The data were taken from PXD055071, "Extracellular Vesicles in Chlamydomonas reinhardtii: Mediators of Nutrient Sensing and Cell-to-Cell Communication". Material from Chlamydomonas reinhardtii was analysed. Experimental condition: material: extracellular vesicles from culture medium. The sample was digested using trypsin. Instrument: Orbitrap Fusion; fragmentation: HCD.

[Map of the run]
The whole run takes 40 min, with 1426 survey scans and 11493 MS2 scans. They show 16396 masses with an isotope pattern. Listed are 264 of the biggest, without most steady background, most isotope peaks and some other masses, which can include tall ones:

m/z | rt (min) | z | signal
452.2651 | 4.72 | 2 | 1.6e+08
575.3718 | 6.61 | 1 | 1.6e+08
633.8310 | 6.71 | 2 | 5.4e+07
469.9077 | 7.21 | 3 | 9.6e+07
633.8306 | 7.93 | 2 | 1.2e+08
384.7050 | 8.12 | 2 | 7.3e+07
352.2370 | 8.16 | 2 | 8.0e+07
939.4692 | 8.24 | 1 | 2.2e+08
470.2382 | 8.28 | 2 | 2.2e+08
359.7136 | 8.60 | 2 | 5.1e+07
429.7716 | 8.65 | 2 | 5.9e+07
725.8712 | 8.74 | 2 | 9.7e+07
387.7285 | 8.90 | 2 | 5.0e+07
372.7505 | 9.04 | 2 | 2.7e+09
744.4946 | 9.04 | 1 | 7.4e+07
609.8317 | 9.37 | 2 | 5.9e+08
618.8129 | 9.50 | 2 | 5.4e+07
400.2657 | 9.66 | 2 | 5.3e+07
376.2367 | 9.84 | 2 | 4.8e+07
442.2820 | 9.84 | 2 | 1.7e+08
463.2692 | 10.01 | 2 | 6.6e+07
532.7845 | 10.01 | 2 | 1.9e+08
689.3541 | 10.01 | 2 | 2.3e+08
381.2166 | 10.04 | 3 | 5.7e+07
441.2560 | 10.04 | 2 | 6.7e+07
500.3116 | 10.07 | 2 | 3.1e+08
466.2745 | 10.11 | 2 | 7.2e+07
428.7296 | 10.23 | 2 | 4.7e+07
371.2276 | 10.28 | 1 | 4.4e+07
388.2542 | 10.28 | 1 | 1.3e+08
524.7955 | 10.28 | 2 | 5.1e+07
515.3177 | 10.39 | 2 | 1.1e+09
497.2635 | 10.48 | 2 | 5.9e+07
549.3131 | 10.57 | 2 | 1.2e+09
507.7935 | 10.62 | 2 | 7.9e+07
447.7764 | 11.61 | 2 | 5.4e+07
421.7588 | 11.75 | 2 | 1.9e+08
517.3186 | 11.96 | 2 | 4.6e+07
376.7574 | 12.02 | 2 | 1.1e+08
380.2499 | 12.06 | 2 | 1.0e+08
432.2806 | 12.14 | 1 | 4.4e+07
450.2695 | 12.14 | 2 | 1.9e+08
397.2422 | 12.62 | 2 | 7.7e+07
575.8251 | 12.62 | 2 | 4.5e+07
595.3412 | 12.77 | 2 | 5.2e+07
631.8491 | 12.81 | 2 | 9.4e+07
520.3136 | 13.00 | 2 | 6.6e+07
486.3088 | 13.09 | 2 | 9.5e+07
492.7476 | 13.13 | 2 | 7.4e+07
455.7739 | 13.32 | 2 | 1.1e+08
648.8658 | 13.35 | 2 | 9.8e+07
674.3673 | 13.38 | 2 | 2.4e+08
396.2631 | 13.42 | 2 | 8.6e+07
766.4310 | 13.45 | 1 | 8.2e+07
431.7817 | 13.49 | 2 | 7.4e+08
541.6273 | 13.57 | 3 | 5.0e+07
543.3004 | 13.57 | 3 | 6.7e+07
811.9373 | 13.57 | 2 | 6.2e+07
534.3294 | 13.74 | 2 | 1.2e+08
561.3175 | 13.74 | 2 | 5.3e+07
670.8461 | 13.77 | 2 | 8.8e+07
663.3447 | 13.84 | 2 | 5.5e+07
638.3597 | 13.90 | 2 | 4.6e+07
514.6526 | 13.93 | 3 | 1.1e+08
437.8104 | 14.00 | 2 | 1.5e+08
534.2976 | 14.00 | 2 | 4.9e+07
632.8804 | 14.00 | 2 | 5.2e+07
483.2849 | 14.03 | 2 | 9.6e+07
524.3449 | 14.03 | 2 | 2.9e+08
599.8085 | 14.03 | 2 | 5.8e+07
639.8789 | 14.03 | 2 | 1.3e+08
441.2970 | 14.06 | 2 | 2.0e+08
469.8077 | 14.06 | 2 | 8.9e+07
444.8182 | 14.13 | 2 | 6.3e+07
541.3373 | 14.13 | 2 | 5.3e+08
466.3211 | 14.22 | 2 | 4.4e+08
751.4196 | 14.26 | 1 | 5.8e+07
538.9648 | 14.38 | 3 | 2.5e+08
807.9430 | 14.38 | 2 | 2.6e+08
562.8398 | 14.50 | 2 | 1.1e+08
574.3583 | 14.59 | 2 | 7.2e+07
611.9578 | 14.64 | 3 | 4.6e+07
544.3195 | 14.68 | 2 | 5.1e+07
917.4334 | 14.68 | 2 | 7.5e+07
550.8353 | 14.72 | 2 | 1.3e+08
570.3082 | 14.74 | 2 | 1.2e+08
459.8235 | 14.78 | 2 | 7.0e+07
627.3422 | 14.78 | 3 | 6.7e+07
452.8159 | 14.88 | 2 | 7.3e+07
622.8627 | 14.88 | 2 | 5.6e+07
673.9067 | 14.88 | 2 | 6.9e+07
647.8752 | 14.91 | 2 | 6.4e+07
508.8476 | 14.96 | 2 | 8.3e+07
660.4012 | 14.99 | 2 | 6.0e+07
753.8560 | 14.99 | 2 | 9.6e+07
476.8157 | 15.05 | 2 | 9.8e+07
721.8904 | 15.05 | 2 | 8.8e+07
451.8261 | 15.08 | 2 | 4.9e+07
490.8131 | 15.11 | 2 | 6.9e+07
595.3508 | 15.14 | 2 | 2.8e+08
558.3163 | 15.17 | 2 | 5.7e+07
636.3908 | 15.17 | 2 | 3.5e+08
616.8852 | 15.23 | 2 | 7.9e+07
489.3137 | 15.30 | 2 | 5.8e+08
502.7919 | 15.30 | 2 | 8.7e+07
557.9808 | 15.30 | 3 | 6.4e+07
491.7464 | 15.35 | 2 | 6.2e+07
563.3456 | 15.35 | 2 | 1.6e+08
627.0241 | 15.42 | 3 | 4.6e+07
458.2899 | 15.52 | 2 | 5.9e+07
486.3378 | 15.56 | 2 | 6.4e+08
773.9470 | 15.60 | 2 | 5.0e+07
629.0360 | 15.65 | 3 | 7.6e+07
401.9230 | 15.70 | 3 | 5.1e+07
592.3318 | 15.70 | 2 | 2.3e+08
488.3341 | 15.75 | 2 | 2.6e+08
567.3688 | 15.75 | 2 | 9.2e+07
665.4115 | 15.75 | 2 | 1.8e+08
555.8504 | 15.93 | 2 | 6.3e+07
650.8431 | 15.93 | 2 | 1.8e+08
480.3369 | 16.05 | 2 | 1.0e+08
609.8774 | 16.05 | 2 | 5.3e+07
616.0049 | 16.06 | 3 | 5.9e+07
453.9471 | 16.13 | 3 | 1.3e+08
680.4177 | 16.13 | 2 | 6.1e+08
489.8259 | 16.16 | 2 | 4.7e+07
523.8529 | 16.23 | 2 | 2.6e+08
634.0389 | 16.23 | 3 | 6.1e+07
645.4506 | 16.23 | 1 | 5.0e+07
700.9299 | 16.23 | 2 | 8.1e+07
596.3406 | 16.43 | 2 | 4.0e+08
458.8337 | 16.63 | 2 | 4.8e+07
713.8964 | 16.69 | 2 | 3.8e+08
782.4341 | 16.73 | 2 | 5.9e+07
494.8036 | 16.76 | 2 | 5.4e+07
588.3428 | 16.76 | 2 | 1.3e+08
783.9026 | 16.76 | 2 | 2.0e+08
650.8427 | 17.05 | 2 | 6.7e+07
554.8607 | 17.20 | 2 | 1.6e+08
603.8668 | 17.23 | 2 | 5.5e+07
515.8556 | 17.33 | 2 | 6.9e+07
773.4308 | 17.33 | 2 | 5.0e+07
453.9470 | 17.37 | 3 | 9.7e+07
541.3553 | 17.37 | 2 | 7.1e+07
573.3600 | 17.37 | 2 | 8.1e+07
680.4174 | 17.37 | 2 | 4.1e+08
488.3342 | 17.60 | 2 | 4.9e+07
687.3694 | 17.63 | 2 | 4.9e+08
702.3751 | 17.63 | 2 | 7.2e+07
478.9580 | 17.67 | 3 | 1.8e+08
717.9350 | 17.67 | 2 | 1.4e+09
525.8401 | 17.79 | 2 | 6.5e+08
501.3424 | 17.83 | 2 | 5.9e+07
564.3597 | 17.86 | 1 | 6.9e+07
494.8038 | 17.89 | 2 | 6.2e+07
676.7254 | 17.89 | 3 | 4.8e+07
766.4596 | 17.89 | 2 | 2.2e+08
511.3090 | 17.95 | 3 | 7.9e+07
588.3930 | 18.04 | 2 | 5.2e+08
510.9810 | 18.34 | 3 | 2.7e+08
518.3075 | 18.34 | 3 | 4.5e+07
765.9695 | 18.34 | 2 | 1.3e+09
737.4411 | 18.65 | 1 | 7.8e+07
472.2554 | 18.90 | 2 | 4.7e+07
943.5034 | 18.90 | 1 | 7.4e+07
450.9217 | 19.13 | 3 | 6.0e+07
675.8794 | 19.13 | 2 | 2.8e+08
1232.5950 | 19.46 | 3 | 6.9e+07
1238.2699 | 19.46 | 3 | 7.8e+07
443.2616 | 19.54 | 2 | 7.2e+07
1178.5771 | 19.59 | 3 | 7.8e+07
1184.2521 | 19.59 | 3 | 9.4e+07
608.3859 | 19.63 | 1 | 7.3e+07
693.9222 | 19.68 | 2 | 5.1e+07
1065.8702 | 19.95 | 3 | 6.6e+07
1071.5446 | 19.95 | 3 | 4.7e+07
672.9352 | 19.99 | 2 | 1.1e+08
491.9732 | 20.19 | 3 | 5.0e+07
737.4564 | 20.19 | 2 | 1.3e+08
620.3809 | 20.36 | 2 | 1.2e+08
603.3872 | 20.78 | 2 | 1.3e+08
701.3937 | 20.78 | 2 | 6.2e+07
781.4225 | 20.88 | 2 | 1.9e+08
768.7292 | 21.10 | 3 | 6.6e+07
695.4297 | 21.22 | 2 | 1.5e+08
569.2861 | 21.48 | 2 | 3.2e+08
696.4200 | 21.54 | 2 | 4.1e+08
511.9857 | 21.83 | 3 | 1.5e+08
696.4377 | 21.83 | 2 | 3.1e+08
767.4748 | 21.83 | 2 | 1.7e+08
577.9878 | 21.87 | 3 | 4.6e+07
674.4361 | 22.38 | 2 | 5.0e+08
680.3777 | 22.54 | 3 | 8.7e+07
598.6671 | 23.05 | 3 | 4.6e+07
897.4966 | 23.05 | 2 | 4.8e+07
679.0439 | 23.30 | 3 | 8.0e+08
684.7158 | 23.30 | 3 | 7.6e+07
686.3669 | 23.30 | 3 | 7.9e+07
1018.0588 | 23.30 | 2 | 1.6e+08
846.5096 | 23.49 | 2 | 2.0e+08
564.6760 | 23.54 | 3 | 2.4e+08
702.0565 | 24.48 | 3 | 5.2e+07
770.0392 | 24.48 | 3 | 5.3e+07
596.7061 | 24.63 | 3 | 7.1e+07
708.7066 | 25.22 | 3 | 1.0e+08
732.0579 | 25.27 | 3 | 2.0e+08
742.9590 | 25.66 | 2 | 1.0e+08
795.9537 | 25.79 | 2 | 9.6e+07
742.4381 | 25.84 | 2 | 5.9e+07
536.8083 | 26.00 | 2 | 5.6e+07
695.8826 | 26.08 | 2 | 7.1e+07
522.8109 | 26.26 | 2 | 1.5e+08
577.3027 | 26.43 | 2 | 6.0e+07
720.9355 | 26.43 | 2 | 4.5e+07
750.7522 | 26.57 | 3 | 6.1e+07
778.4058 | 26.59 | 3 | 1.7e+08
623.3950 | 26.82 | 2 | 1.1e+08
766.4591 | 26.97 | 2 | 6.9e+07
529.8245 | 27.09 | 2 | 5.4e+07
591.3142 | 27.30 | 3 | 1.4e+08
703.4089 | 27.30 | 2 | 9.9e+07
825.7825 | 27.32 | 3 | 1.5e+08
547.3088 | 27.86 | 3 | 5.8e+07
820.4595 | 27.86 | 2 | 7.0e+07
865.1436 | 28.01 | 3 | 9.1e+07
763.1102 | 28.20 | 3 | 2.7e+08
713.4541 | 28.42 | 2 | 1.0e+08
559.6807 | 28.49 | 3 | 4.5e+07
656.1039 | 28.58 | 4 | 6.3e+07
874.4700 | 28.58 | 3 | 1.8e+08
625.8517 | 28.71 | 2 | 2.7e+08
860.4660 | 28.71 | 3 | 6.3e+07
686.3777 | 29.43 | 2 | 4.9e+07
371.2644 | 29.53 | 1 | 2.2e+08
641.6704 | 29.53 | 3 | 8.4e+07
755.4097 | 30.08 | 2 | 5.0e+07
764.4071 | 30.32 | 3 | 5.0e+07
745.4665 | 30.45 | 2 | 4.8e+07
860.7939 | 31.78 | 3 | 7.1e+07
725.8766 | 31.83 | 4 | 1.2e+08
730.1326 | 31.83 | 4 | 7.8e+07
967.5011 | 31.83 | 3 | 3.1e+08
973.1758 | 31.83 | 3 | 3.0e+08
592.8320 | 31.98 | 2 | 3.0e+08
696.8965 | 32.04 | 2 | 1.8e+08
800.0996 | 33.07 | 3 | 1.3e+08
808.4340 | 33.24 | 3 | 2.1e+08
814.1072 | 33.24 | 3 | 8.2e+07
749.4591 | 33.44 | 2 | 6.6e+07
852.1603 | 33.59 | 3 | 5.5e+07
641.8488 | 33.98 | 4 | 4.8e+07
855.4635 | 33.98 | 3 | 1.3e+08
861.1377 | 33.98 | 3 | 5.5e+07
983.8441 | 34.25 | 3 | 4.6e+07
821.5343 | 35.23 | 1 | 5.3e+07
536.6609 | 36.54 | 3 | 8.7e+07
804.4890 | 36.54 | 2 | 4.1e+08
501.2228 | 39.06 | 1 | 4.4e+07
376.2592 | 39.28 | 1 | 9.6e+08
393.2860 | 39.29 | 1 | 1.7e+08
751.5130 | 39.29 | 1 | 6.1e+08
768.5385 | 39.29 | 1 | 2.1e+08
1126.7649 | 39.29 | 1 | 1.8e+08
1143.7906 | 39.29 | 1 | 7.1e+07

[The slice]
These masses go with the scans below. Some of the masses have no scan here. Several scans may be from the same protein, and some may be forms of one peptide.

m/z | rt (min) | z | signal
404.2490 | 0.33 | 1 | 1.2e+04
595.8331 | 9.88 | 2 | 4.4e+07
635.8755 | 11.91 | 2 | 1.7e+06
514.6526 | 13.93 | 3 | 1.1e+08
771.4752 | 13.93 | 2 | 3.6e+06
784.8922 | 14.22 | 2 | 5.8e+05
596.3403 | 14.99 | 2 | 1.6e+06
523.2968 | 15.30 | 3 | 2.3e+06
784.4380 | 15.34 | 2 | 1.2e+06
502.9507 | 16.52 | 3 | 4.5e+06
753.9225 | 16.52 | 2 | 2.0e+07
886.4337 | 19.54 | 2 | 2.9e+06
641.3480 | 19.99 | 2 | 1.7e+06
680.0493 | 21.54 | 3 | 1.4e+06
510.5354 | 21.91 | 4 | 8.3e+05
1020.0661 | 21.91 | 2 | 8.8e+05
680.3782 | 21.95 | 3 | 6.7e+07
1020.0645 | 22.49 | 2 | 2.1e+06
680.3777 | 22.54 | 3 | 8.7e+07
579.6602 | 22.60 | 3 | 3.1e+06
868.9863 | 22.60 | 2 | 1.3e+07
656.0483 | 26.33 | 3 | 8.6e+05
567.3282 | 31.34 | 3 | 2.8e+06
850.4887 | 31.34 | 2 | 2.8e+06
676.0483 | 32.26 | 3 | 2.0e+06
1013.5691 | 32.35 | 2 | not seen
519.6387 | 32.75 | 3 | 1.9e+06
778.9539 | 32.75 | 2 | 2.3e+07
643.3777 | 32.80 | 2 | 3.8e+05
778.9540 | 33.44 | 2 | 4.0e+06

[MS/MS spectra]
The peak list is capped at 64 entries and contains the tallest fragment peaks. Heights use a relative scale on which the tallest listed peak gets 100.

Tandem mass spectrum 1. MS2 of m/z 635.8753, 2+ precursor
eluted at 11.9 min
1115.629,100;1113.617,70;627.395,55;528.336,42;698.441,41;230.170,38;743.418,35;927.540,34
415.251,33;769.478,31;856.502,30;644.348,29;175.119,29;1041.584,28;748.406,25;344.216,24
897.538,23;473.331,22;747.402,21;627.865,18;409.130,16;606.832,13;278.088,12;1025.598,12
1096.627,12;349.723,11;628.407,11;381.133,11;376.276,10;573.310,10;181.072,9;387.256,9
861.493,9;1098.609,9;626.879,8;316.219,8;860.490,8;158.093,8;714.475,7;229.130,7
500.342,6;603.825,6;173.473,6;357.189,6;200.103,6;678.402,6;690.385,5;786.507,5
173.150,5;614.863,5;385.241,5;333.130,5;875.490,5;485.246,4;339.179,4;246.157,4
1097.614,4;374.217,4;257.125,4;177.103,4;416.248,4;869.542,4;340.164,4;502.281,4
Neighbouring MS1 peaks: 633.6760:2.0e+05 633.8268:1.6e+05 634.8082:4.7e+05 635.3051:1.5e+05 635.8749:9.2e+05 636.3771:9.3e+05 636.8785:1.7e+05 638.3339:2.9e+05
Fragment annotation: y1-NH3+ (158.09), y1+ (175.12), internal-AQ (200.10), y2-NH3+ (229.13), intact tag (230.17), y2+ (246.16), internal-QQ (257.13), a1+ (316.22), b1+ (344.22), y3-NH3+ (357.19), y3+ (374.22), a2+ (387.26), b2+ (415.25), y4-NH3+ (485.25), a3+ (500.34), b3+ (528.34), y5+ (573.31), y6+ (644.35), b5+ (698.44), y7+ (743.42), b6+ (769.48), y8+ (856.50), a7+ (869.54), b7+ (897.54), y9+ (927.54), b8+ (1025.60), b9+ (1096.63)
Assignment: [+229.1629]-NALVAAQQAR (prob. 0.99)
Source protein: Uncharacterized protein (CHLRE_09g392867v5, A0A2K3DCH9)

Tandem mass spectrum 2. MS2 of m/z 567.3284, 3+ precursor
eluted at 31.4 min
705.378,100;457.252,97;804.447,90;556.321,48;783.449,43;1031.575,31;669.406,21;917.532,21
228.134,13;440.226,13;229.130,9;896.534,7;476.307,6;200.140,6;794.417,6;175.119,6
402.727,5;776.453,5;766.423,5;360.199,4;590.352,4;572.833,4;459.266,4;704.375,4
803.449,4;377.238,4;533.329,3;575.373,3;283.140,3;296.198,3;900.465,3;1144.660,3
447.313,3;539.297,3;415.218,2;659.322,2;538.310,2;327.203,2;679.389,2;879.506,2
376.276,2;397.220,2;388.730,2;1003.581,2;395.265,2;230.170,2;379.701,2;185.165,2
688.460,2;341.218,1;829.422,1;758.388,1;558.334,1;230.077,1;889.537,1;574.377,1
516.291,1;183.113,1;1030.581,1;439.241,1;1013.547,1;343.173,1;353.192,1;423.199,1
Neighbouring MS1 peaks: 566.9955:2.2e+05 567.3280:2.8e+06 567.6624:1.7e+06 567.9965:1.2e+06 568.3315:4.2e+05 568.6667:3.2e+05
Fragment annotation: y1+ (175.12), internal-LN-CO (200.14), internal-LN (228.13), y4++ (229.13), internal-GGD (230.08), intact tag (230.17), internal-PGQ (283.14), internal-VLN (327.20), internal-LNI (341.22), y3-NH3+ (343.17), y3+ (360.20), b1+ (377.24), y4-H2O+ (439.24), y4-NH3+ (440.23), y4+ (457.25), b2+ (476.31), b3+ (533.33), y5-NH3+ (539.30), y5+ (556.32), b4+ (590.35), y6+ (669.41), b5+ (705.38), y7-NH3+ (766.42), a6+ (776.45), y7+ (783.45), b6+ (804.45), y8-NH3+ (879.51), a7+ (889.54), y8+ (896.53), b7+ (917.53), a8+ (1003.58), b8+ (1031.58), b9+ (1144.66)
Assignment: [+229.1629]-FVGGDVLNIVPGQR (prob. 0.99)
Source protein: Uncharacterized protein (CHLRE_09g392867v5, A0A2K3DCH9)

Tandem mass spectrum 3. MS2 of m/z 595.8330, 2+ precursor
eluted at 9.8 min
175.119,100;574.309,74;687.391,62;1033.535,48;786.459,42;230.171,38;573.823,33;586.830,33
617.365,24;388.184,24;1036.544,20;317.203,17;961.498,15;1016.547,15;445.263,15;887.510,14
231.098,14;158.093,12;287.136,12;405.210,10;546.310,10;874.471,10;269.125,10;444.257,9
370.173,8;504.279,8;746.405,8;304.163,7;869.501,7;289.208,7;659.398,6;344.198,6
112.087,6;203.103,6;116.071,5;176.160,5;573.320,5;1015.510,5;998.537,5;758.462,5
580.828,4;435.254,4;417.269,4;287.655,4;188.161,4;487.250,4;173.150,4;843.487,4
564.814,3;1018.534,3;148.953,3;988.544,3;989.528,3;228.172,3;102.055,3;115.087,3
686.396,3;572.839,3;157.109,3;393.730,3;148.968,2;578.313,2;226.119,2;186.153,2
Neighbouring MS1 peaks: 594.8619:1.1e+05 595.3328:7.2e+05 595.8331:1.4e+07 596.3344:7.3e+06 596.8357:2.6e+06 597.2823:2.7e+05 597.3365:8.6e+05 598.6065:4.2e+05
Fragment annotation: immonium E (102.06), immonium R-NH3 (112.09), y1-H2O+ (157.11), y1-NH3+ (158.09), y1+ (175.12), internal-TE-CO (203.10), intact tag (230.17), internal-TE (231.10), y2-NH3+ (287.14), a1+ (289.21), y2+ (304.16), b1+ (317.20), y3-NH3+ (388.18), y3+ (405.21), a2+ (417.27), b2+ (445.26), y4-NH3+ (487.25), y4+ (504.28), a3+ (546.31), b3+ (574.31), parent-H2O++ (586.83), y5+ (617.37), a4+ (659.40), b4+ (687.39), y6+ (746.41), a5+ (758.46), b5+ (786.46), b6-H2O+ (869.50), y7+ (874.47), b6+ (887.51), b7-H2O+ (998.54), b7+ (1016.55)
Assignment: [+229.1629]-SQELVTER (prob. 0.99)
Source protein: Plectin/eS10 N-terminal domain-containing protein (CHLRE_09g411100v5, A8J4Q3)

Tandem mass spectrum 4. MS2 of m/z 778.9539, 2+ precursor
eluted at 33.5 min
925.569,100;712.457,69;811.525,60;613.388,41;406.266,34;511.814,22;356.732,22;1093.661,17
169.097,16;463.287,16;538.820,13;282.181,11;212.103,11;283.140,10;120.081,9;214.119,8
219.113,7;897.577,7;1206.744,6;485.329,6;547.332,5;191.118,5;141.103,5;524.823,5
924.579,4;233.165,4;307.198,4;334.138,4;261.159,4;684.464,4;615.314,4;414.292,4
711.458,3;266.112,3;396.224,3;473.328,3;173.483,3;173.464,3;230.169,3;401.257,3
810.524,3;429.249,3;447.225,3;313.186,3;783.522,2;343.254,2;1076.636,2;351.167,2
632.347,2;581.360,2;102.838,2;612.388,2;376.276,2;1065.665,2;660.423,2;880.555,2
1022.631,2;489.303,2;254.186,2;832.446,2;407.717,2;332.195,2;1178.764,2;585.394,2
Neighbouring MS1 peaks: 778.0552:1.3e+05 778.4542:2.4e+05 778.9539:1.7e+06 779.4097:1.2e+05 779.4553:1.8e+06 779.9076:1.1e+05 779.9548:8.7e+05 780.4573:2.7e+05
Fragment annotation: immonium F (120.08), internal-PA-CO (141.10), internal-PA (169.10), internal-FA-CO (191.12), internal-NP (212.10), internal-VN (214.12), internal-FA (219.11), intact tag (230.17), internal-LF-CO (233.17), internal-LF (261.16), internal-PAL (282.18), internal-NPA (283.14), internal-VVN (313.19), internal-ALF (332.20), y3-NH3+ (334.14), b1+ (343.25), y3+ (351.17), internal-NPAL (396.22), b2+ (414.29), internal-PALF (429.25), y4-NH3+ (447.23), b3+ (485.33), a4+ (585.39), b4+ (613.39), y6-NH3+ (615.31), y6+ (632.35), a5+ (684.46), b5+ (712.46), b6+ (811.53), a7+ (897.58), b7+ (925.57), b8+ (1022.63), a9+ (1065.67), b9-NH3+ (1076.64), b9+ (1093.66), b10+ (1206.74)
Assignment: [+229.1629]-LAAQVVNPALFAN (prob. 0.99)
Source protein: Uncharacterized protein (CHLRE_09g392867v5, A0A2K3DCH9)

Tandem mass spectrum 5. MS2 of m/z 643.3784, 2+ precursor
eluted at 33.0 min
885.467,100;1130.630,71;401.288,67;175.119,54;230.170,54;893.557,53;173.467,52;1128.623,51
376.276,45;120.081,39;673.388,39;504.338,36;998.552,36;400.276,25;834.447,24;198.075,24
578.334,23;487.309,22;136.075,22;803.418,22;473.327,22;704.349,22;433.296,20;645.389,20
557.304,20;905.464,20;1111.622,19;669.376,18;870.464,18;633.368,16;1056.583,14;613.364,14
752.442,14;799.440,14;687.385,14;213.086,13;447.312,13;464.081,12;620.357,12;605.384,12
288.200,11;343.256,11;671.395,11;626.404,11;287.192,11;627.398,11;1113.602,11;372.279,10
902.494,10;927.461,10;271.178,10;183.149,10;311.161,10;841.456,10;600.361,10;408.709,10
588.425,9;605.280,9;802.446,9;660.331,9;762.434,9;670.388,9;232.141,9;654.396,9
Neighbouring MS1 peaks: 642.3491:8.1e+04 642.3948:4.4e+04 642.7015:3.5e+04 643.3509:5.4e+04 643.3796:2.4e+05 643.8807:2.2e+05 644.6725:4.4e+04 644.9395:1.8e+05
Fragment annotation: y1+ (175.12), intact tag (230.17), y2-NH3+ (271.18), b1+ (287.19), y2+ (288.20), a2+ (372.28), b2+ (400.28), y3+ (401.29), b3+ (487.31), y5+ (613.36), a4+ (645.39), b4+ (673.39), y6+ (799.44), b6+ (885.47), b7+ (998.55), b8+ (1111.62)
Assignment: [+229.1629]-GISWPDLLR (prob. 0.90)
Source protein: Uncharacterized protein (CHLRE_02g084150v5, A0A2K3E0P6)

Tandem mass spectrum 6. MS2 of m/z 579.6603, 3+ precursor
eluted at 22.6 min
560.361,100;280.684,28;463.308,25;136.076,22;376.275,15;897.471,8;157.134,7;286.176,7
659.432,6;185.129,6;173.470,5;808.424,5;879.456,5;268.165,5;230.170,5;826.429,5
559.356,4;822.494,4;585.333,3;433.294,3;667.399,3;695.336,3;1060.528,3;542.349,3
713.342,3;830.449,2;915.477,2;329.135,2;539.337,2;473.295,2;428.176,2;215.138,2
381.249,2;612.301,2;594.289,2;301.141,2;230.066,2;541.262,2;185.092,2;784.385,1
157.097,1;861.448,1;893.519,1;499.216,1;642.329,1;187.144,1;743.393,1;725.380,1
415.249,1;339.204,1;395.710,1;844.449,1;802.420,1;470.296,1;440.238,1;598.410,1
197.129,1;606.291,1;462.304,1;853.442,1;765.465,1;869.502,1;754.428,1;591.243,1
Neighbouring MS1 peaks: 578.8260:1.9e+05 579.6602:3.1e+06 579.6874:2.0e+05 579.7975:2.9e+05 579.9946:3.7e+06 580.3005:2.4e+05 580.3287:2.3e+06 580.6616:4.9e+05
Fragment annotation: immonium Y (136.08), internal-PS-CO (157.10), a2+ (157.13), internal-PS (185.09), b2+ (185.13), internal-LT-CO (187.14), internal-VP (197.13), internal-LT (215.14), intact tag (230.17), b3-H2O+ (268.17), y3++ (280.68), b3+ (286.18), y1+ (376.28), b4-H2O+ (381.25), y2+ (463.31), b5+ (470.30), y3-H2O+ (542.35), y3+ (560.36), y4+ (659.43), b8-H2O+ (725.38), b8+ (743.39), y5+ (822.49), b9-H2O+ (826.43), b9+ (844.45), b10-H2O+ (897.47), b10+ (915.48), b11-H2O+ (1060.53)
Assignment: ALTLADGTTAYVPSK[+229.1629] (prob. 0.99)
Source protein: Uncharacterized protein (CHLRE_09g392867v5, A0A2K3DCH9)

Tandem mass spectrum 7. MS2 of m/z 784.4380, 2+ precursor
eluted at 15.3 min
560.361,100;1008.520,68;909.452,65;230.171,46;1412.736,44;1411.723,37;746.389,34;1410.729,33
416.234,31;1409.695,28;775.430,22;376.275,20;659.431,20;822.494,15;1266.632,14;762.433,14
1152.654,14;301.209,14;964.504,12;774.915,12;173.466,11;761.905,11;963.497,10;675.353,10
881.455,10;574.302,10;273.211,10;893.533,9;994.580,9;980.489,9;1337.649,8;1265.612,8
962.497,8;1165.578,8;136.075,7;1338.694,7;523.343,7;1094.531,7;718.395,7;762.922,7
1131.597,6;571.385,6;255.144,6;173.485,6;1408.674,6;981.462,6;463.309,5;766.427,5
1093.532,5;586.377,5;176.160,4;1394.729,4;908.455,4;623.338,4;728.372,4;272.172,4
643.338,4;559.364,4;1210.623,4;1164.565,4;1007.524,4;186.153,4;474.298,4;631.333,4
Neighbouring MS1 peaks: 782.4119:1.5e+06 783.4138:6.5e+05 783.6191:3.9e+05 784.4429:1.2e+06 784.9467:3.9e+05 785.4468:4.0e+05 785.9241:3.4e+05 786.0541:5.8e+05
Relative to scan 6, the neutral mass is about 169.10 Da lighter. Recurring here: scan 6's y1+, y2+, y3+, y4+ and y5+. Moved by the same mass: scan 6's b8+ to 574.30 (b4+ here), b9+ to 675.35 (b5+ here), b10+ to 746.39 (b6+ here).
Fragment annotation: immonium Y (136.08), intact tag (230.17), a1+ (273.21), b1+ (301.21), y1+ (376.28), b2+ (416.23), y2+ (463.31), y3+ (560.36), b4+ (574.30), y4+ (659.43), b5+ (675.35), a6+ (718.40), b6-H2O+ (728.37), b6+ (746.39), parent-H2O++ (775.43), y5+ (822.49), a7+ (881.46), y6+ (893.53), b7+ (909.45), y7+ (994.58), b8+ (1008.52), y9+ (1152.65)
Assignment: [+229.1629]-ADGTTAYVPSK[+229.1629] (prob. 0.99)
Source protein: Uncharacterized protein (CHLRE_09g392867v5, A0A2K3DCH9)

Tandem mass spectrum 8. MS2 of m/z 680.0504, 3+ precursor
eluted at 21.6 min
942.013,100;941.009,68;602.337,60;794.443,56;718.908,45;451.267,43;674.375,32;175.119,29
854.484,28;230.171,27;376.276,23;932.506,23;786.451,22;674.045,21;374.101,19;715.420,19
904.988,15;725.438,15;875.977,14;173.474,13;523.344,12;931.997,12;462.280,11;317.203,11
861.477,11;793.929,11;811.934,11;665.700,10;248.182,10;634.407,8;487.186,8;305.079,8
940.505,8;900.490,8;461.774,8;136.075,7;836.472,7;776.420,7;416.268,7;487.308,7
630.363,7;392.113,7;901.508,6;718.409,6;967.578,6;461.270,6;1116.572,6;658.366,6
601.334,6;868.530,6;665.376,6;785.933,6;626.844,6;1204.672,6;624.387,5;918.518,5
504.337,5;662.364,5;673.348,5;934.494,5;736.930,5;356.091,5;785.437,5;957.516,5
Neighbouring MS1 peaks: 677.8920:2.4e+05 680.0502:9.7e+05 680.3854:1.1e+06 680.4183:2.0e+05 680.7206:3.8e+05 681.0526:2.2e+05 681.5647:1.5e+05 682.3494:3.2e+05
Fragment annotation: immonium Y (136.08), y1+ (175.12), intact tag (230.17), b1+ (317.20), b2+ (416.27), y3+ (451.27), y5++ (462.28), b3+ (487.31), b4+ (602.34), y8++ (626.84), y9++ (662.36), parent-H2O+++ (674.05), parent-NH3+++ (674.38), b5+ (715.42), y10++ (718.91), b10++ (736.93), y11++ (776.42), b11-H2O++ (785.44), b11-NH3++ (785.93), b6+ (786.45), b11++ (794.44), y12++ (811.93), y13++ (861.48), b12++ (875.98), b7+ (900.49), b13++ (932.51)
Assignment: [+229.1629]-SVADLANTNK[+229.1629]DYLR (prob. 0.99)
Source protein: Uncharacterized protein (CHLRE_09g392867v5, A0A2K3DCH9)

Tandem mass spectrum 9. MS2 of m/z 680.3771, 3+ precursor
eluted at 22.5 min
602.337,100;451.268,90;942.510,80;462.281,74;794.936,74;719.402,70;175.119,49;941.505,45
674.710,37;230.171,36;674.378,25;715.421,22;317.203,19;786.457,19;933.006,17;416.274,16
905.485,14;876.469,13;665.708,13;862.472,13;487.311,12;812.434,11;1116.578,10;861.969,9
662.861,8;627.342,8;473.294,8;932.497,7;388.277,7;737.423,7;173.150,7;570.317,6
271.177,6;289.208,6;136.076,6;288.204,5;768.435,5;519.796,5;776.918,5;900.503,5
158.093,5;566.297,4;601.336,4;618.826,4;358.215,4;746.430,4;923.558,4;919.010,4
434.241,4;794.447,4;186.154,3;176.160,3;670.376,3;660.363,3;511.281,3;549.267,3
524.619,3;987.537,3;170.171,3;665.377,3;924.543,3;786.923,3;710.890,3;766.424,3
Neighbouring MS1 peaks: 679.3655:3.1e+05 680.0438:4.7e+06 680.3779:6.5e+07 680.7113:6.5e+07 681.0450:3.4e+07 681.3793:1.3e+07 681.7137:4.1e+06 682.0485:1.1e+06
Against scan 8, the neutral mass is about 0.98 Da heavier. The peaks in common include scan 8's b3+, b4+, b5+, b6+, b7+, y1+, y3+ and y5++. Moved by the same mass, divided by the ion's charge: scan 8's b10++ to 737.42, b11++ to 794.94, b12++ to 876.47, b13++ to 933.01, y8++ to 627.34.
Fragment annotation: immonium Y (136.08), y1-NH3+ (158.09), y1+ (175.12), intact tag (230.17), y2-NH3+ (271.18), y2+ (288.20), a1+ (289.21), b1+ (317.20), a2+ (388.28), b2+ (416.27), y3-NH3+ (434.24), y3+ (451.27), y5++ (462.28), internal-N[+0.9840]K[+229.1629] (473.29), b3+ (487.31), y6-NH3++ (511.28), y6++ (519.80), y4-NH3+ (549.27), y4+ (566.30), y7++ (570.32), b4+ (602.34), y8-NH3++ (618.83), y8++ (627.34), y9++ (662.86), parent-H2O+++ (674.38), parent-NH3+++ (674.71), y10-NH3++ (710.89), b5+ (715.42), y10++ (719.40), b10++ (737.42), y11++ (776.92), b6+ (786.46), b11++ (794.94), y12++ (812.43), y13++ (861.97), y13++ M+1 (862.47), b12++ (876.47), b7+ (900.50), y5+ (923.56), b13++ (933.01), b9+ (1116.58)
Assignment: [+229.1629]-SVADLANTN[+0.9840]K[+229.1629]DYLR (prob. 0.99)
Source protein: Uncharacterized protein (CHLRE_09g392867v5, A0A2K3DCH9)

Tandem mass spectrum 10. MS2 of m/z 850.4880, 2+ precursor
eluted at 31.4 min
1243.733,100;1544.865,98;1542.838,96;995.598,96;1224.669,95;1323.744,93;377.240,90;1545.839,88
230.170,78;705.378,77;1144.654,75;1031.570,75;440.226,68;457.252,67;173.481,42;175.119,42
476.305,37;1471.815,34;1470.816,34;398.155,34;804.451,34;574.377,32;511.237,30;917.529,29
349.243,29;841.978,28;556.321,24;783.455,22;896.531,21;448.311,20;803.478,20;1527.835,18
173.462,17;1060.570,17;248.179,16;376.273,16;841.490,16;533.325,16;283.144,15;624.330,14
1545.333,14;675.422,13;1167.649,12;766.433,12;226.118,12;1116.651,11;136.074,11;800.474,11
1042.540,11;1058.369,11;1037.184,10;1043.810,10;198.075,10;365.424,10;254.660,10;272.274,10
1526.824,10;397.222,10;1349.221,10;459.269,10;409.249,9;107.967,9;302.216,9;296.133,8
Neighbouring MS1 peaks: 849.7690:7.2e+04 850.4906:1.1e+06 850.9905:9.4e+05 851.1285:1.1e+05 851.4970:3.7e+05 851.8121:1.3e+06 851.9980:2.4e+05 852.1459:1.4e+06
The same neutral mass as scan 2, at another charge and at about the same time. Recurring here: that scan's b7+, b8+, b9+, y1+, y4+, y5+, y7+ and y8+.
Fragment annotation: y1+ (175.12), intact tag (230.17), a1+ (349.24), b1+ (377.24), y4-NH3+ (440.23), a2+ (448.31), y4+ (457.25), b2+ (476.31), b3+ (533.33), y5+ (556.32), b5+ (705.38), y7+ (783.46), b6+ (804.45), parent-H2O++ (841.49), parent-NH3++ (841.98), y8+ (896.53), b7+ (917.53), y9+ (995.60), b8+ (1031.57), b9+ (1144.65), y11+ (1167.65), y12+ (1224.67), b10+ (1243.73), y13+ (1323.74)
Assignment: [+229.1629]-FVGGDVLNIVPGQR (prob. 0.99)
Source protein: Uncharacterized protein (CHLRE_09g392867v5, A0A2K3DCH9)

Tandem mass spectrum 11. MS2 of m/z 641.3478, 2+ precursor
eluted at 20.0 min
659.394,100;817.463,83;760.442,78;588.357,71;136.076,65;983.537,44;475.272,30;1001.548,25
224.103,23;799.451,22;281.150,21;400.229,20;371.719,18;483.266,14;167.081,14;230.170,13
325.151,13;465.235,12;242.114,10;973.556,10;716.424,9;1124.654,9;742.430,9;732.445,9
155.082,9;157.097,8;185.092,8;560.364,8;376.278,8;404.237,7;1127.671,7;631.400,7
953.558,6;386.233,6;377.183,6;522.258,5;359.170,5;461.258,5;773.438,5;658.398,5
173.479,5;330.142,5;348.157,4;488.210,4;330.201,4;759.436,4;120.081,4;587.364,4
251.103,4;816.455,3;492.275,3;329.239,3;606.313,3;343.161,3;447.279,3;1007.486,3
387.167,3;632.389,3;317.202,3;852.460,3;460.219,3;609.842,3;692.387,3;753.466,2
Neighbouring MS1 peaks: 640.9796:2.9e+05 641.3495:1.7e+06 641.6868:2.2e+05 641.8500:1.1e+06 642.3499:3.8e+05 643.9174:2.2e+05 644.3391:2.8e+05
Fragment annotation: immonium Y (136.08), internal-GP (155.08), internal-PS-CO (157.10), internal-PS-H2O (167.08), internal-PS (185.09), internal-GPS-H2O (224.10), intact tag (230.17), internal-GPS (242.11), internal-SY (251.10), y2+ (281.15), b1+ (317.20), internal-TGPS (343.16), internal-PSY (348.16), b2+ (404.24), a3+ (447.28), y4+ (465.24), b3+ (475.27), y5+ (522.26), a4+ (560.36), b4+ (588.36), a5+ (631.40), b5+ (659.39), a6+ (732.45), b6-H2O+ (742.43), b6+ (760.44), b7-H2O+ (799.45), b7+ (817.46), a9+ (973.56), b9-H2O+ (983.54), b9+ (1001.55)
Assignment: [+229.1629]-SSALATGPSYV (prob. 0.99)
Source protein: Uncharacterized protein (CHLRE_09g392867v5, A0A2K3DCH9)

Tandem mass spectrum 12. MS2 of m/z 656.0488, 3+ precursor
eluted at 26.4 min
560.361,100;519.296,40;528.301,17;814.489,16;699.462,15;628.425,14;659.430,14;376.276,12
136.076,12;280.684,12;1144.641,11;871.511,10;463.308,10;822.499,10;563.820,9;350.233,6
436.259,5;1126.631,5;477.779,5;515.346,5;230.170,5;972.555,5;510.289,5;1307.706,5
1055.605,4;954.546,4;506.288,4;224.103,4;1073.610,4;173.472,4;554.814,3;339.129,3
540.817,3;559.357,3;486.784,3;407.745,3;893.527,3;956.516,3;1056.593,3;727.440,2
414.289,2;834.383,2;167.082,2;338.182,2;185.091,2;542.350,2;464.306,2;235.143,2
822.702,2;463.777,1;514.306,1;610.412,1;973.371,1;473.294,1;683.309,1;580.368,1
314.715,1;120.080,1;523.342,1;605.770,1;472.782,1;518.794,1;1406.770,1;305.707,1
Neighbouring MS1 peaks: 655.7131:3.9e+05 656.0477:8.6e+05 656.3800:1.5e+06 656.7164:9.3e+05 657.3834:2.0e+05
Against scan 6, this peptide measures about 229.17 Da heavier. The peaks in common include that scan's y1+, y2+, y3+, y3++, y4+ and y5+. Shifted by that mass: that scan's b2+ to 414.29, b5+ to 699.46, b8+ to 972.56, b9+ to 1073.61, b10+ to 1144.64.
Fragment annotation: immonium Y (136.08), internal-PS-H2O (167.08), internal-PS (185.09), intact tag (230.17), y3++ (280.68), y1+ (376.28), b2+ (414.29), y2+ (463.31), y3-H2O+ (542.35), y3+ (560.36), b4-H2O+ (610.41), b4+ (628.43), y4+ (659.43), b5+ (699.46), b6+ (814.49), y5+ (822.50), b7+ (871.51), y6+ (893.53), b8-H2O+ (954.55), b8+ (972.56), b9+ (1073.61), b10-H2O+ (1126.63), b10+ (1144.64), b11+ (1307.71), b12+ (1406.77)
Assignment: [+229.1629]-ALTLADGTTAYVPSK[+229.1629] (prob. 0.99)
Source protein: Uncharacterized protein (CHLRE_09g392867v5, A0A2K3DCH9)

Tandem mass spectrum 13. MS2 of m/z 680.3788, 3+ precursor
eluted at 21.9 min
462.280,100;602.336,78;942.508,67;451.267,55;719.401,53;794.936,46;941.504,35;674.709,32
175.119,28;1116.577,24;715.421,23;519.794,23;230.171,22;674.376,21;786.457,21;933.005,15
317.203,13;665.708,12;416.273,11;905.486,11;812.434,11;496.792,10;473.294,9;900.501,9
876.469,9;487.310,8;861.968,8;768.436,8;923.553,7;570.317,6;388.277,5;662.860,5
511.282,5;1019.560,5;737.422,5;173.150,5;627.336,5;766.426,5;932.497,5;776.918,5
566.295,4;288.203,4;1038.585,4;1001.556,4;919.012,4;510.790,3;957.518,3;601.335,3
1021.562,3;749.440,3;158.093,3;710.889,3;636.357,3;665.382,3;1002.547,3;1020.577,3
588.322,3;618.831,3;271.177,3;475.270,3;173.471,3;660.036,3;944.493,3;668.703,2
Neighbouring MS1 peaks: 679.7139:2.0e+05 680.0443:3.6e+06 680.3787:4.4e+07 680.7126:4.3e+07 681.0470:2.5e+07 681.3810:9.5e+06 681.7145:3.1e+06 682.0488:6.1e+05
The same precursor as scan 9. Shared peaks include scan 9's y6++, y7++, y8++, y9++, y10++, y11++, y12++ and y13++.
Fragment annotation: y1-NH3+ (158.09), y1+ (175.12), intact tag (230.17), y2-NH3+ (271.18), y2+ (288.20), b1+ (317.20), a2+ (388.28), b2+ (416.27), y3+ (451.27), y5++ (462.28), internal-N[+0.9840]K[+229.1629] (473.29), b3+ (487.31), y6-H2O++ (510.79), y6-NH3++ (511.28), y6++ (519.79), y4+ (566.30), y7++ (570.32), internal-N[+0.9840]K[+229.1629]D (588.32), b4+ (602.34), y8-NH3++ (618.83), y8++ (627.34), internal-K[+229.1629]DY (636.36), y9++ (662.86), parent-H2O+++ (674.38), parent-NH3+++ (674.71), y10-NH3++ (710.89), b5+ (715.42), y10++ (719.40), b10++ (737.42), internal-K[+229.1629]DYL (749.44), y11++ (776.92), b6+ (786.46), b11++ (794.94), y12++ (812.43), y13++ (861.97), b12++ (876.47), b7+ (900.50), y5+ (923.55), b13++ (933.01), b8+ (1001.56), y6-H2O+ (1020.58), y6-NH3+ (1021.56), y6+ (1038.59), b9+ (1116.58)
Assignment: [+229.1629]-SVADLANTN[+0.9840]K[+229.1629]DYLR (prob. 0.99)
Source protein: Uncharacterized protein (CHLRE_09g392867v5, A0A2K3DCH9)

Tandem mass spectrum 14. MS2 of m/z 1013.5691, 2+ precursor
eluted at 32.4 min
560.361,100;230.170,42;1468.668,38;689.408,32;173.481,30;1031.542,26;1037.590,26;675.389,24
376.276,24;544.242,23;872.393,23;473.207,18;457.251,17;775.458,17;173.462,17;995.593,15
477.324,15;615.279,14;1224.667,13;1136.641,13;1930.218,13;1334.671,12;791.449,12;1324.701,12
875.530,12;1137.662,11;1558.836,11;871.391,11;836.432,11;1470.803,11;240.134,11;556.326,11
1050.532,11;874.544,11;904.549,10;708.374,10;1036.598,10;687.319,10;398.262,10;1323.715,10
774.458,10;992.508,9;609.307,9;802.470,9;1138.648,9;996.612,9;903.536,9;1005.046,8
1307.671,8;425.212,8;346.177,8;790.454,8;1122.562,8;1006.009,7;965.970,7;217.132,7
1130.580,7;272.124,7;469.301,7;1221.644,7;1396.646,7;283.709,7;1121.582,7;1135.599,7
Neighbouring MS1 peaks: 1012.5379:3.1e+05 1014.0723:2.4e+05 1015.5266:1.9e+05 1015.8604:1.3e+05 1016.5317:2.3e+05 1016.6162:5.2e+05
Relative to scan 2, this peptide measures about 326.16 Da heavier. Shared peaks include that scan's y4+. Moved by the same mass: that scan's b2+ to 802.47 (b6+ here), b5+ to 1031.54 (b9+ here), b9+ to 1470.80 (b13+ here).
Fragment annotation: intact tag (230.17), b2+ (398.26), y4+ (457.25), b3+ (469.30), b4+ (556.33), b6+ (802.47), y9+ (995.59), parent-NH3++ (1005.05), b9+ (1031.54), y12+ (1224.67), y13+ (1323.72), b13+ (1470.80)
Assignment: [+229.1629]-PAASFVGGDVLNIVPGQR (prob. 0.90)
Source protein: Uncharacterized protein (CHLRE_09g392867v5, A0A2K3DCH9)

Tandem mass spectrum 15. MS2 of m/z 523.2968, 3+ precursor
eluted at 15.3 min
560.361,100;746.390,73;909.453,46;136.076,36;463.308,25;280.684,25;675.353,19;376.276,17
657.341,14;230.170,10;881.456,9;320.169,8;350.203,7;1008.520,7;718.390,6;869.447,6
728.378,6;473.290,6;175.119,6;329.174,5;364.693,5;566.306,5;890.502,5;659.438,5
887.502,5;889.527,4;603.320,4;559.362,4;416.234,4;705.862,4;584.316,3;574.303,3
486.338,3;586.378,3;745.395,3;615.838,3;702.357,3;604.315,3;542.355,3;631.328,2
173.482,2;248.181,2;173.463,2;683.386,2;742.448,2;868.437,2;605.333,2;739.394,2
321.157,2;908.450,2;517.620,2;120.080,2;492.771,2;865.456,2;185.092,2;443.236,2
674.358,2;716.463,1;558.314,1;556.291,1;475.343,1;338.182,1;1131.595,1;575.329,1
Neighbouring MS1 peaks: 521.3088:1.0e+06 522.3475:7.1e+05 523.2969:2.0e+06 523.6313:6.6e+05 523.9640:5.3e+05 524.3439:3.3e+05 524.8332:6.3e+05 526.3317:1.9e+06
Same neutral mass as scan 7, at another charge and at about the same time. The peaks in common include that scan's b4+, b5+, b6+, b7+, b8+, y1+, y2+ and y3+.
Fragment annotation: immonium Y (136.08), internal-PS (185.09), intact tag (230.17), y3++ (280.68), y1+ (376.28), b2+ (416.23), y2+ (463.31), parent-NH3+++ (517.62), y3-H2O+ (542.36), b4-H2O+ (556.29), y3+ (560.36), b4+ (574.30), b5-H2O+ (657.34), b5+ (675.35), a6+ (718.39), b6-H2O+ (728.38), b6+ (746.39), a7+ (881.46), b7+ (909.45), b8+ (1008.52)
Assignment: [+229.1629]-ADGTTAYVPSK[+229.1629] (prob. 0.99)
Source protein: Uncharacterized protein (CHLRE_09g392867v5, A0A2K3DCH9)

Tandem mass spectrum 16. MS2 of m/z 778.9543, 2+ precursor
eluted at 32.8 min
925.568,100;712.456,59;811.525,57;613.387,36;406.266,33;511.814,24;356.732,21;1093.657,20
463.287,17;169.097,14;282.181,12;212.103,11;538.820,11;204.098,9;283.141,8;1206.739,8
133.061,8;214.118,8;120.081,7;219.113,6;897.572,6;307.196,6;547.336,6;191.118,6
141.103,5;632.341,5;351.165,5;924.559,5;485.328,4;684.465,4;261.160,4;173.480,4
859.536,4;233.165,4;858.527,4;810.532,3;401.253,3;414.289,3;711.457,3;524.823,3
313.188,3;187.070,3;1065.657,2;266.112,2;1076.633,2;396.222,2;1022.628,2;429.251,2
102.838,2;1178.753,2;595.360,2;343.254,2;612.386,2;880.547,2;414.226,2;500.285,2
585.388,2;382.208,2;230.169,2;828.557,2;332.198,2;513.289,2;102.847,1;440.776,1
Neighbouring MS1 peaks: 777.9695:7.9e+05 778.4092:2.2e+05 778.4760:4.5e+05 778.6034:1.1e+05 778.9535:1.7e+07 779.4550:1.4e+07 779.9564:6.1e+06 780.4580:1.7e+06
The same precursor as scan 4. Shared peaks include scan 4's b5+, b6+, b7+, b8+, b9+, b10+, y3+ and y6+.
Fragment annotation: immonium F (120.08), y1+ (133.06), internal-PA-CO (141.10), internal-PA (169.10), y2-NH3+ (187.07), internal-FA-CO (191.12), y2+ (204.10), internal-NP (212.10), internal-VN (214.12), internal-FA (219.11), intact tag (230.17), internal-LF-CO (233.17), internal-LF (261.16), internal-PAL (282.18), internal-NPA (283.14), internal-VVN (313.19), internal-ALF (332.20), b1+ (343.25), y3+ (351.17), internal-VNPA (382.21), internal-NPAL (396.22), b2+ (414.29), internal-PALF (429.25), b3+ (485.33), internal-PALFA (500.29), a4+ (585.39), b4+ (613.39), y6+ (632.34), a5+ (684.47), b5+ (712.46), b6+ (811.53), a7+ (897.57), b7+ (925.57), b8+ (1022.63), a9+ (1065.66), b9-NH3+ (1076.63), b9+ (1093.66), a10+ (1178.75), b10+ (1206.74)
Assignment: [+229.1629]-LAAQVVNPALFAN (prob. 0.99)
Source protein: Uncharacterized protein (CHLRE_09g392867v5, A0A2K3DCH9)

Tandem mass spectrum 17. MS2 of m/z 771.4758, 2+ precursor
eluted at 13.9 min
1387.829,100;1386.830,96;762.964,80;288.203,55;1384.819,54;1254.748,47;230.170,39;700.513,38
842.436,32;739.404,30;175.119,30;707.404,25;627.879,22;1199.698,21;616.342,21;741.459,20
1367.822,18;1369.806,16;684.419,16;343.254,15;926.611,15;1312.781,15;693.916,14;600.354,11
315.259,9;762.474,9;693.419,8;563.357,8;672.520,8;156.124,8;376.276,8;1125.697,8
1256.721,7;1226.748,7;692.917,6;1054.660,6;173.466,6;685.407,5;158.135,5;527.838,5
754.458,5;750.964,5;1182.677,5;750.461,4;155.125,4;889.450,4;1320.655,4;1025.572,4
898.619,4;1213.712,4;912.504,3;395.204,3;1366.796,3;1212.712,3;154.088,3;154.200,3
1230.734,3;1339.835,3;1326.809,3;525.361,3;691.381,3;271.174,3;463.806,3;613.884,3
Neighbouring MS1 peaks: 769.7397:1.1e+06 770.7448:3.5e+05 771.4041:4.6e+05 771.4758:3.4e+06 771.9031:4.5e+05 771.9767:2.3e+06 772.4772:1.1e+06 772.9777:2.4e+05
Fragment annotation: y1+ (175.12), intact tag (230.17), y2-NH3+ (271.17), y2+ (288.20), a1+ (315.26), b1+ (343.25), b4++ (463.81), b5++ (527.84), b6++ (563.36), y8++ (600.35), y5+ (616.34), b7++ (627.88), a2+ (672.52), b8++ (684.42), b2+ (700.51), parent-H2O++ (762.47), parent-NH3++ (762.96), y7+ (842.44), a4+ (898.62), b4+ (926.61), b5+ (1054.66), b6+ (1125.70), y8-NH3+ (1182.68), y8+ (1199.70), a7+ (1226.75), b7+ (1254.75), a8+ (1339.84), b8+ (1367.82)
Assignment: [+229.1629]-IK[+229.1629]PEQAELR (prob. 0.99)
Source protein: Uncharacterized protein (CHLRE_09g392867v5, A0A2K3DCH9)

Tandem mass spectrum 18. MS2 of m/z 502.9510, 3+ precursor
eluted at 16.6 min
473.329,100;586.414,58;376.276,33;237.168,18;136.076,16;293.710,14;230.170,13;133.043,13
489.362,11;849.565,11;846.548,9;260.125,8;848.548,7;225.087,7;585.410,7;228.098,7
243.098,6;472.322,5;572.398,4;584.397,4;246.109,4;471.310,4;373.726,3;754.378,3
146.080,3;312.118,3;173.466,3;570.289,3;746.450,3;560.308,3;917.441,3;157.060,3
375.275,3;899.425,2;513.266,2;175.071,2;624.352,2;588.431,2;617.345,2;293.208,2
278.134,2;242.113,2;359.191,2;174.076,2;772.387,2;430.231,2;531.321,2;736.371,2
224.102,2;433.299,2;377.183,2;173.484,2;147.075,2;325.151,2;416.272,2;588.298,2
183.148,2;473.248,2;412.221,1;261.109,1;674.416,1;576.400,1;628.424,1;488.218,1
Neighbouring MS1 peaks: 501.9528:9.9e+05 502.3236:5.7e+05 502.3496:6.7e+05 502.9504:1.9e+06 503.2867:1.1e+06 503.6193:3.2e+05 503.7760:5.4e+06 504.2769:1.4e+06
Fragment annotation: immonium Y (136.08), a2+ (147.08), b2-H2O+ (157.06), b2+ (175.07), internal-GPS-H2O (224.10), b3-H2O+ (228.10), intact tag (230.17), y2++ (237.17), internal-GPS (242.11), b3+ (246.11), b4+ (359.19), y1+ (376.28), b5-H2O+ (412.22), b5+ (430.23), y2+ (473.33), b6-H2O+ (513.27), a7+ (560.31), b7-H2O+ (570.29), y3+ (572.40), b7+ (588.30), b9-H2O+ (754.38), b9+ (772.39), b10-H2O+ (917.44)
Assignment: SSALATGPSYVPK[+229.1629] (prob. 0.99)
Source protein: Uncharacterized protein (CHLRE_09g392867v5, A0A2K3DCH9)

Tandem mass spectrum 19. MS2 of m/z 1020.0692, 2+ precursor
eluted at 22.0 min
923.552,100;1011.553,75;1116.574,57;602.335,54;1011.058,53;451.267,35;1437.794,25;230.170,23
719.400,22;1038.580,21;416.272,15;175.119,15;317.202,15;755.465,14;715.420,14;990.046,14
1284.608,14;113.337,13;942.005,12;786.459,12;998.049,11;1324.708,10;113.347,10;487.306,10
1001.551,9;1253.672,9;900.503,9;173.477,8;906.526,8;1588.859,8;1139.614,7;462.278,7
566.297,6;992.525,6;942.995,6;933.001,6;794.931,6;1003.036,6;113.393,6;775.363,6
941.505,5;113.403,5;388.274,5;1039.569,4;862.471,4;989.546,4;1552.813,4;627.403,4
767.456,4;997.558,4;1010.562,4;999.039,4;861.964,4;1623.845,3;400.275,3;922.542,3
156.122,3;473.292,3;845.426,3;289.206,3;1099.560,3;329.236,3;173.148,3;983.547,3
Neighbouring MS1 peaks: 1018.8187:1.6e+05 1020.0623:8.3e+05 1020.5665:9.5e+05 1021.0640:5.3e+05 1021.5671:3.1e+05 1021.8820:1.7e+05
The same neutral mass as scan 13, at another charge and at about the same time. The peaks in common include scan 13's b13++, y1+, y3+, y4+, y5+, y6+, y10++ and y13++.
Fragment annotation: y1+ (175.12), intact tag (230.17), a1+ (289.21), b1+ (317.20), a2+ (388.27), b2+ (416.27), y3+ (451.27), internal-N[+0.9840]K[+229.1629] (473.29), b3+ (487.31), y4+ (566.30), b4+ (602.34), b5+ (715.42), y10++ (719.40), b6+ (786.46), b11++ (794.93), y13++ (861.96), y13++ M+1 (862.47), b7+ (900.50), y5-NH3+ (906.53), y5+ (923.55), b13++ (933.00), b8+ (1001.55), parent-H2O++ (1011.06), parent-NH3++ (1011.55), y6+ (1038.58), b9+ (1116.57), y8+ (1253.67), y9+ (1324.71), y10+ (1437.79), y11+ (1552.81), b11+ (1588.86), y12+ (1623.85)
Assignment: [+229.1629]-SVADLANTN[+0.9840]K[+229.1629]DYLR (prob. 0.90)
Source protein: Uncharacterized protein (CHLRE_09g392867v5, A0A2K3DCH9)

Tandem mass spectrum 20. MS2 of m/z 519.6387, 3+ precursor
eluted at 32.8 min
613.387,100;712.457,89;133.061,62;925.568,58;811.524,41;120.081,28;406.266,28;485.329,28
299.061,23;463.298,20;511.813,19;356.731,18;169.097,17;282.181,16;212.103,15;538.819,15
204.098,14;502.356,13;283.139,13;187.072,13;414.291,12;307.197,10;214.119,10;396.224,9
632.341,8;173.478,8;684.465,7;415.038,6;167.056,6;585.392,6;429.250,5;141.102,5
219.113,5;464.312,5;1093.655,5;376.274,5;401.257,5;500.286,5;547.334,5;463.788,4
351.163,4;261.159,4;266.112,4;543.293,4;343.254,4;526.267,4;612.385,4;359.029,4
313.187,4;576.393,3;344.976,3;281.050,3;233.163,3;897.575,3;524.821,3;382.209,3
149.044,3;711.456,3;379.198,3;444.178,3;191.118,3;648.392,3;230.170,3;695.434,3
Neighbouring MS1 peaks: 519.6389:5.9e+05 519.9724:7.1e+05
Same neutral mass as scan 16, in a different charge state and at about the same time. Shared peaks include that scan's b5+, b6+, b7+, b9+, y1+, y2+, y3+ and y6+.
Fragment annotation: immonium F (120.08), y1+ (133.06), internal-PA-CO (141.10), internal-PA (169.10), y2-NH3+ (187.07), internal-FA-CO (191.12), y2+ (204.10), internal-NP (212.10), internal-VN (214.12), internal-FA (219.11), intact tag (230.17), internal-LF-CO (233.16), internal-LF (261.16), internal-PAL (282.18), internal-NPA (283.14), internal-VVN (313.19), b1+ (343.25), y3+ (351.16), internal-VNPA (382.21), internal-NPAL (396.22), b2+ (414.29), internal-PALF (429.25), b3+ (485.33), internal-PALFA (500.29), a4+ (585.39), b4+ (613.39), y6+ (632.34), a5+ (684.47), b5-NH3+ (695.43), b5+ (712.46), b6+ (811.52), a7+ (897.58), b7+ (925.57), b9+ (1093.66)
Assignment: [+229.1629]-LAAQVVNPALFAN (prob. 0.99)
Source protein: Uncharacterized protein (CHLRE_09g392867v5, A0A2K3DCH9)

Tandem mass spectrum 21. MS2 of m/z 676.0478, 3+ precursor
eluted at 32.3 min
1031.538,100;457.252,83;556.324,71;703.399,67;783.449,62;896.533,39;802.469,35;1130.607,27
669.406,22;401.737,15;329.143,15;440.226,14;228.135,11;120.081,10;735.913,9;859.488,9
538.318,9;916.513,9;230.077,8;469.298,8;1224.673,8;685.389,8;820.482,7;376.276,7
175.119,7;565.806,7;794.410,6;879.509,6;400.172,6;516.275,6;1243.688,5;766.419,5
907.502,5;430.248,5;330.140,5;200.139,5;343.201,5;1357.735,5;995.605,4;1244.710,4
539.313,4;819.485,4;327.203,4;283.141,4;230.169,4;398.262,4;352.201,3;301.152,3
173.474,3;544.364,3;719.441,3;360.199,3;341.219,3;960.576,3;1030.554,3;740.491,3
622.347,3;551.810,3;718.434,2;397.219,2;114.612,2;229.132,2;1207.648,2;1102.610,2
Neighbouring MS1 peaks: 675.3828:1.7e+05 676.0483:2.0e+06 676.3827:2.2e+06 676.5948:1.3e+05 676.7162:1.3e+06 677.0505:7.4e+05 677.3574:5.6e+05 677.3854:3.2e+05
The same neutral mass as scan 14, in a different charge state and at about the same time. Recurring here: scan 14's b2+, b3+, b6+, b9+, y4+, y9+ and y12+.
Fragment annotation: immonium F (120.08), y1+ (175.12), internal-LN-CO (200.14), internal-LN (228.14), y4++ (229.13), internal-GGD (230.08), intact tag (230.17), internal-PGQ (283.14), internal-VLN (327.20), internal-LNI (341.22), y3+ (360.20), b2+ (398.26), y4-NH3+ (440.23), y4+ (457.25), b3+ (469.30), b4-H2O+ (538.32), y6+ (669.41), b5-H2O+ (685.39), b5+ (703.40), y14++ (735.91), y7-NH3+ (766.42), y7+ (783.45), b6+ (802.47), b7+ (859.49), y8-NH3+ (879.51), y8+ (896.53), b8+ (916.51), y9+ (995.61), b9+ (1031.54), a10+ (1102.61), b10+ (1130.61), y12-NH3+ (1207.65), y12+ (1224.67), b11+ (1243.69), b12+ (1357.74)
Assignment: [+229.1629]-PAASFVGGDVLNIVPGQR (prob. 0.99)
Source protein: Uncharacterized protein (CHLRE_09g392867v5, A0A2K3DCH9)

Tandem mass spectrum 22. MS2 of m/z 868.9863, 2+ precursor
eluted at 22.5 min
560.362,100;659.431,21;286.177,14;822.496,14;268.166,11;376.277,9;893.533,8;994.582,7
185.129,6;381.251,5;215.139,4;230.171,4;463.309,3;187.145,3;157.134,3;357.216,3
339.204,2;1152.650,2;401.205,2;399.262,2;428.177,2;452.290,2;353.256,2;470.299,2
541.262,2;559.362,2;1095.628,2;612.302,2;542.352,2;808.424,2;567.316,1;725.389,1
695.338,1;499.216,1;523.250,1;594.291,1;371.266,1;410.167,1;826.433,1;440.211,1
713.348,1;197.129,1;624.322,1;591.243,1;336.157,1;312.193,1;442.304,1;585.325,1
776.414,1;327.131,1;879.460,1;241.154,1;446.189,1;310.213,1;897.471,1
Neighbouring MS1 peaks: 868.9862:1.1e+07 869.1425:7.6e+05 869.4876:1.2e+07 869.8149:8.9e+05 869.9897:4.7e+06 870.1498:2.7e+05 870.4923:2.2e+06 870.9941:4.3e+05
Same neutral mass as scan 6, in a different charge state and at about the same time. The peaks in common include scan 6's b2+, b3+, b5+, y1+, y2+, y3+, y4+ and y5+.
Fragment annotation: a2+ (157.13), b2+ (185.13), internal-LT-CO (187.15), internal-VP (197.13), internal-LT (215.14), intact tag (230.17), b3-H2O+ (268.17), b3+ (286.18), internal-TAY (336.16), a4+ (371.27), y1+ (376.28), b4-H2O+ (381.25), b4+ (399.26), internal-TLAD (401.21), a5+ (442.30), b5-H2O+ (452.29), y2+ (463.31), b5+ (470.30), y3-H2O+ (542.35), y3+ (560.36), b6-H2O+ (567.32), b6+ (585.33), y4+ (659.43), b8-H2O+ (725.39), y5+ (822.50), b9-H2O+ (826.43), y6+ (893.53), b10-H2O+ (897.47), y7+ (994.58), y8+ (1095.63), y9+ (1152.65)
Assignment: ALTLADGTTAYVPSK[+229.1629] (prob. 0.99)
Source protein: Uncharacterized protein (CHLRE_09g392867v5, A0A2K3DCH9)

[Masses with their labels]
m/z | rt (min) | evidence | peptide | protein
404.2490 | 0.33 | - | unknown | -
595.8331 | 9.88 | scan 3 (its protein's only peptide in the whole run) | [+229.1629]-SQELVTER | Plectin/eS10 N-terminal domain-containing protein (A8J4Q3) (rests on one peptide)
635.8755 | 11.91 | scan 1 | [+229.1629]-NALVAAQQAR | Uncharacterized protein (A0A2K3DCH9)
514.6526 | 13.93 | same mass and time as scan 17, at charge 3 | [+229.1629]-IK[+229.1629]PEQAELR | Uncharacterized protein (A0A2K3DCH9)
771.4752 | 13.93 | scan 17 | [+229.1629]-IK[+229.1629]PEQAELR | Uncharacterized protein (A0A2K3DCH9)
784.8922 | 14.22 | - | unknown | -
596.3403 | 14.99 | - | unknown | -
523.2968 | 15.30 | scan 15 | [+229.1629]-ADGTTAYVPSK[+229.1629] | Uncharacterized protein (A0A2K3DCH9)
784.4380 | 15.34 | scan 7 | [+229.1629]-ADGTTAYVPSK[+229.1629] | Uncharacterized protein (A0A2K3DCH9)
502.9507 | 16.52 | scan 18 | SSALATGPSYVPK[+229.1629] | Uncharacterized protein (A0A2K3DCH9)
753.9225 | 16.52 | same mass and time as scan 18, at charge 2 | SSALATGPSYVPK[+229.1629] | Uncharacterized protein (A0A2K3DCH9)
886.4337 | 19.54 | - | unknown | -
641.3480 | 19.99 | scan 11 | [+229.1629]-SSALATGPSYV | Uncharacterized protein (A0A2K3DCH9)
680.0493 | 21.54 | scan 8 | [+229.1629]-SVADLANTNK[+229.1629]DYLR | Uncharacterized protein (A0A2K3DCH9)
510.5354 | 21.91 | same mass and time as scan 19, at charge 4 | [+229.1629]-SVADLANTN[+0.9840]K[+229.1629]DYLR | Uncharacterized protein (A0A2K3DCH9)
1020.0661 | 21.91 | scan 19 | [+229.1629]-SVADLANTN[+0.9840]K[+229.1629]DYLR | Uncharacterized protein (A0A2K3DCH9)
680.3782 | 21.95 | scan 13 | [+229.1629]-SVADLANTN[+0.9840]K[+229.1629]DYLR | Uncharacterized protein (A0A2K3DCH9)
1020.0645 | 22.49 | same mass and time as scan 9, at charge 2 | [+229.1629]-SVADLANTN[+0.9840]K[+229.1629]DYLR | Uncharacterized protein (A0A2K3DCH9)
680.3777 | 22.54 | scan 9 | [+229.1629]-SVADLANTN[+0.9840]K[+229.1629]DYLR | Uncharacterized protein (A0A2K3DCH9)
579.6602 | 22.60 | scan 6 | ALTLADGTTAYVPSK[+229.1629] | Uncharacterized protein (A0A2K3DCH9)
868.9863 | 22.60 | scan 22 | ALTLADGTTAYVPSK[+229.1629] | Uncharacterized protein (A0A2K3DCH9)
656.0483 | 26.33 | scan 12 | [+229.1629]-ALTLADGTTAYVPSK[+229.1629] | Uncharacterized protein (A0A2K3DCH9)
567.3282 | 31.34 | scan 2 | [+229.1629]-FVGGDVLNIVPGQR | Uncharacterized protein (A0A2K3DCH9)
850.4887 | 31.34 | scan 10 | [+229.1629]-FVGGDVLNIVPGQR | Uncharacterized protein (A0A2K3DCH9)
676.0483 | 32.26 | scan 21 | [+229.1629]-PAASFVGGDVLNIVPGQR | Uncharacterized protein (A0A2K3DCH9)
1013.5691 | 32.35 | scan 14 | [+229.1629]-PAASFVGGDVLNIVPGQR | Uncharacterized protein (A0A2K3DCH9)
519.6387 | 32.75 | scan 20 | [+229.1629]-LAAQVVNPALFAN | Uncharacterized protein (A0A2K3DCH9)
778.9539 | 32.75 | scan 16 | [+229.1629]-LAAQVVNPALFAN | Uncharacterized protein (A0A2K3DCH9)
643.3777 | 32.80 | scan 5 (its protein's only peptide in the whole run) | [+229.1629]-GISWPDLLR | Uncharacterized protein (A0A2K3E0P6) (rests on one peptide)
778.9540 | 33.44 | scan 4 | [+229.1629]-LAAQVVNPALFAN | Uncharacterized protein (A0A2K3DCH9)

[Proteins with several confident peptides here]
- Scans 1, 2, 4, 6, 7, 8, 9, 10, 11, 12, 13, 14, 15, 16, 17, 18, 19, 20, 21 and 22: 10 peptides of Uncharacterized protein (CHLRE_09g392867v5, A0A2K3DCH9). These scans cover residues 3735-3769, 3827-3859, 4084-4097 and 4245-4254 of its 4389 residues.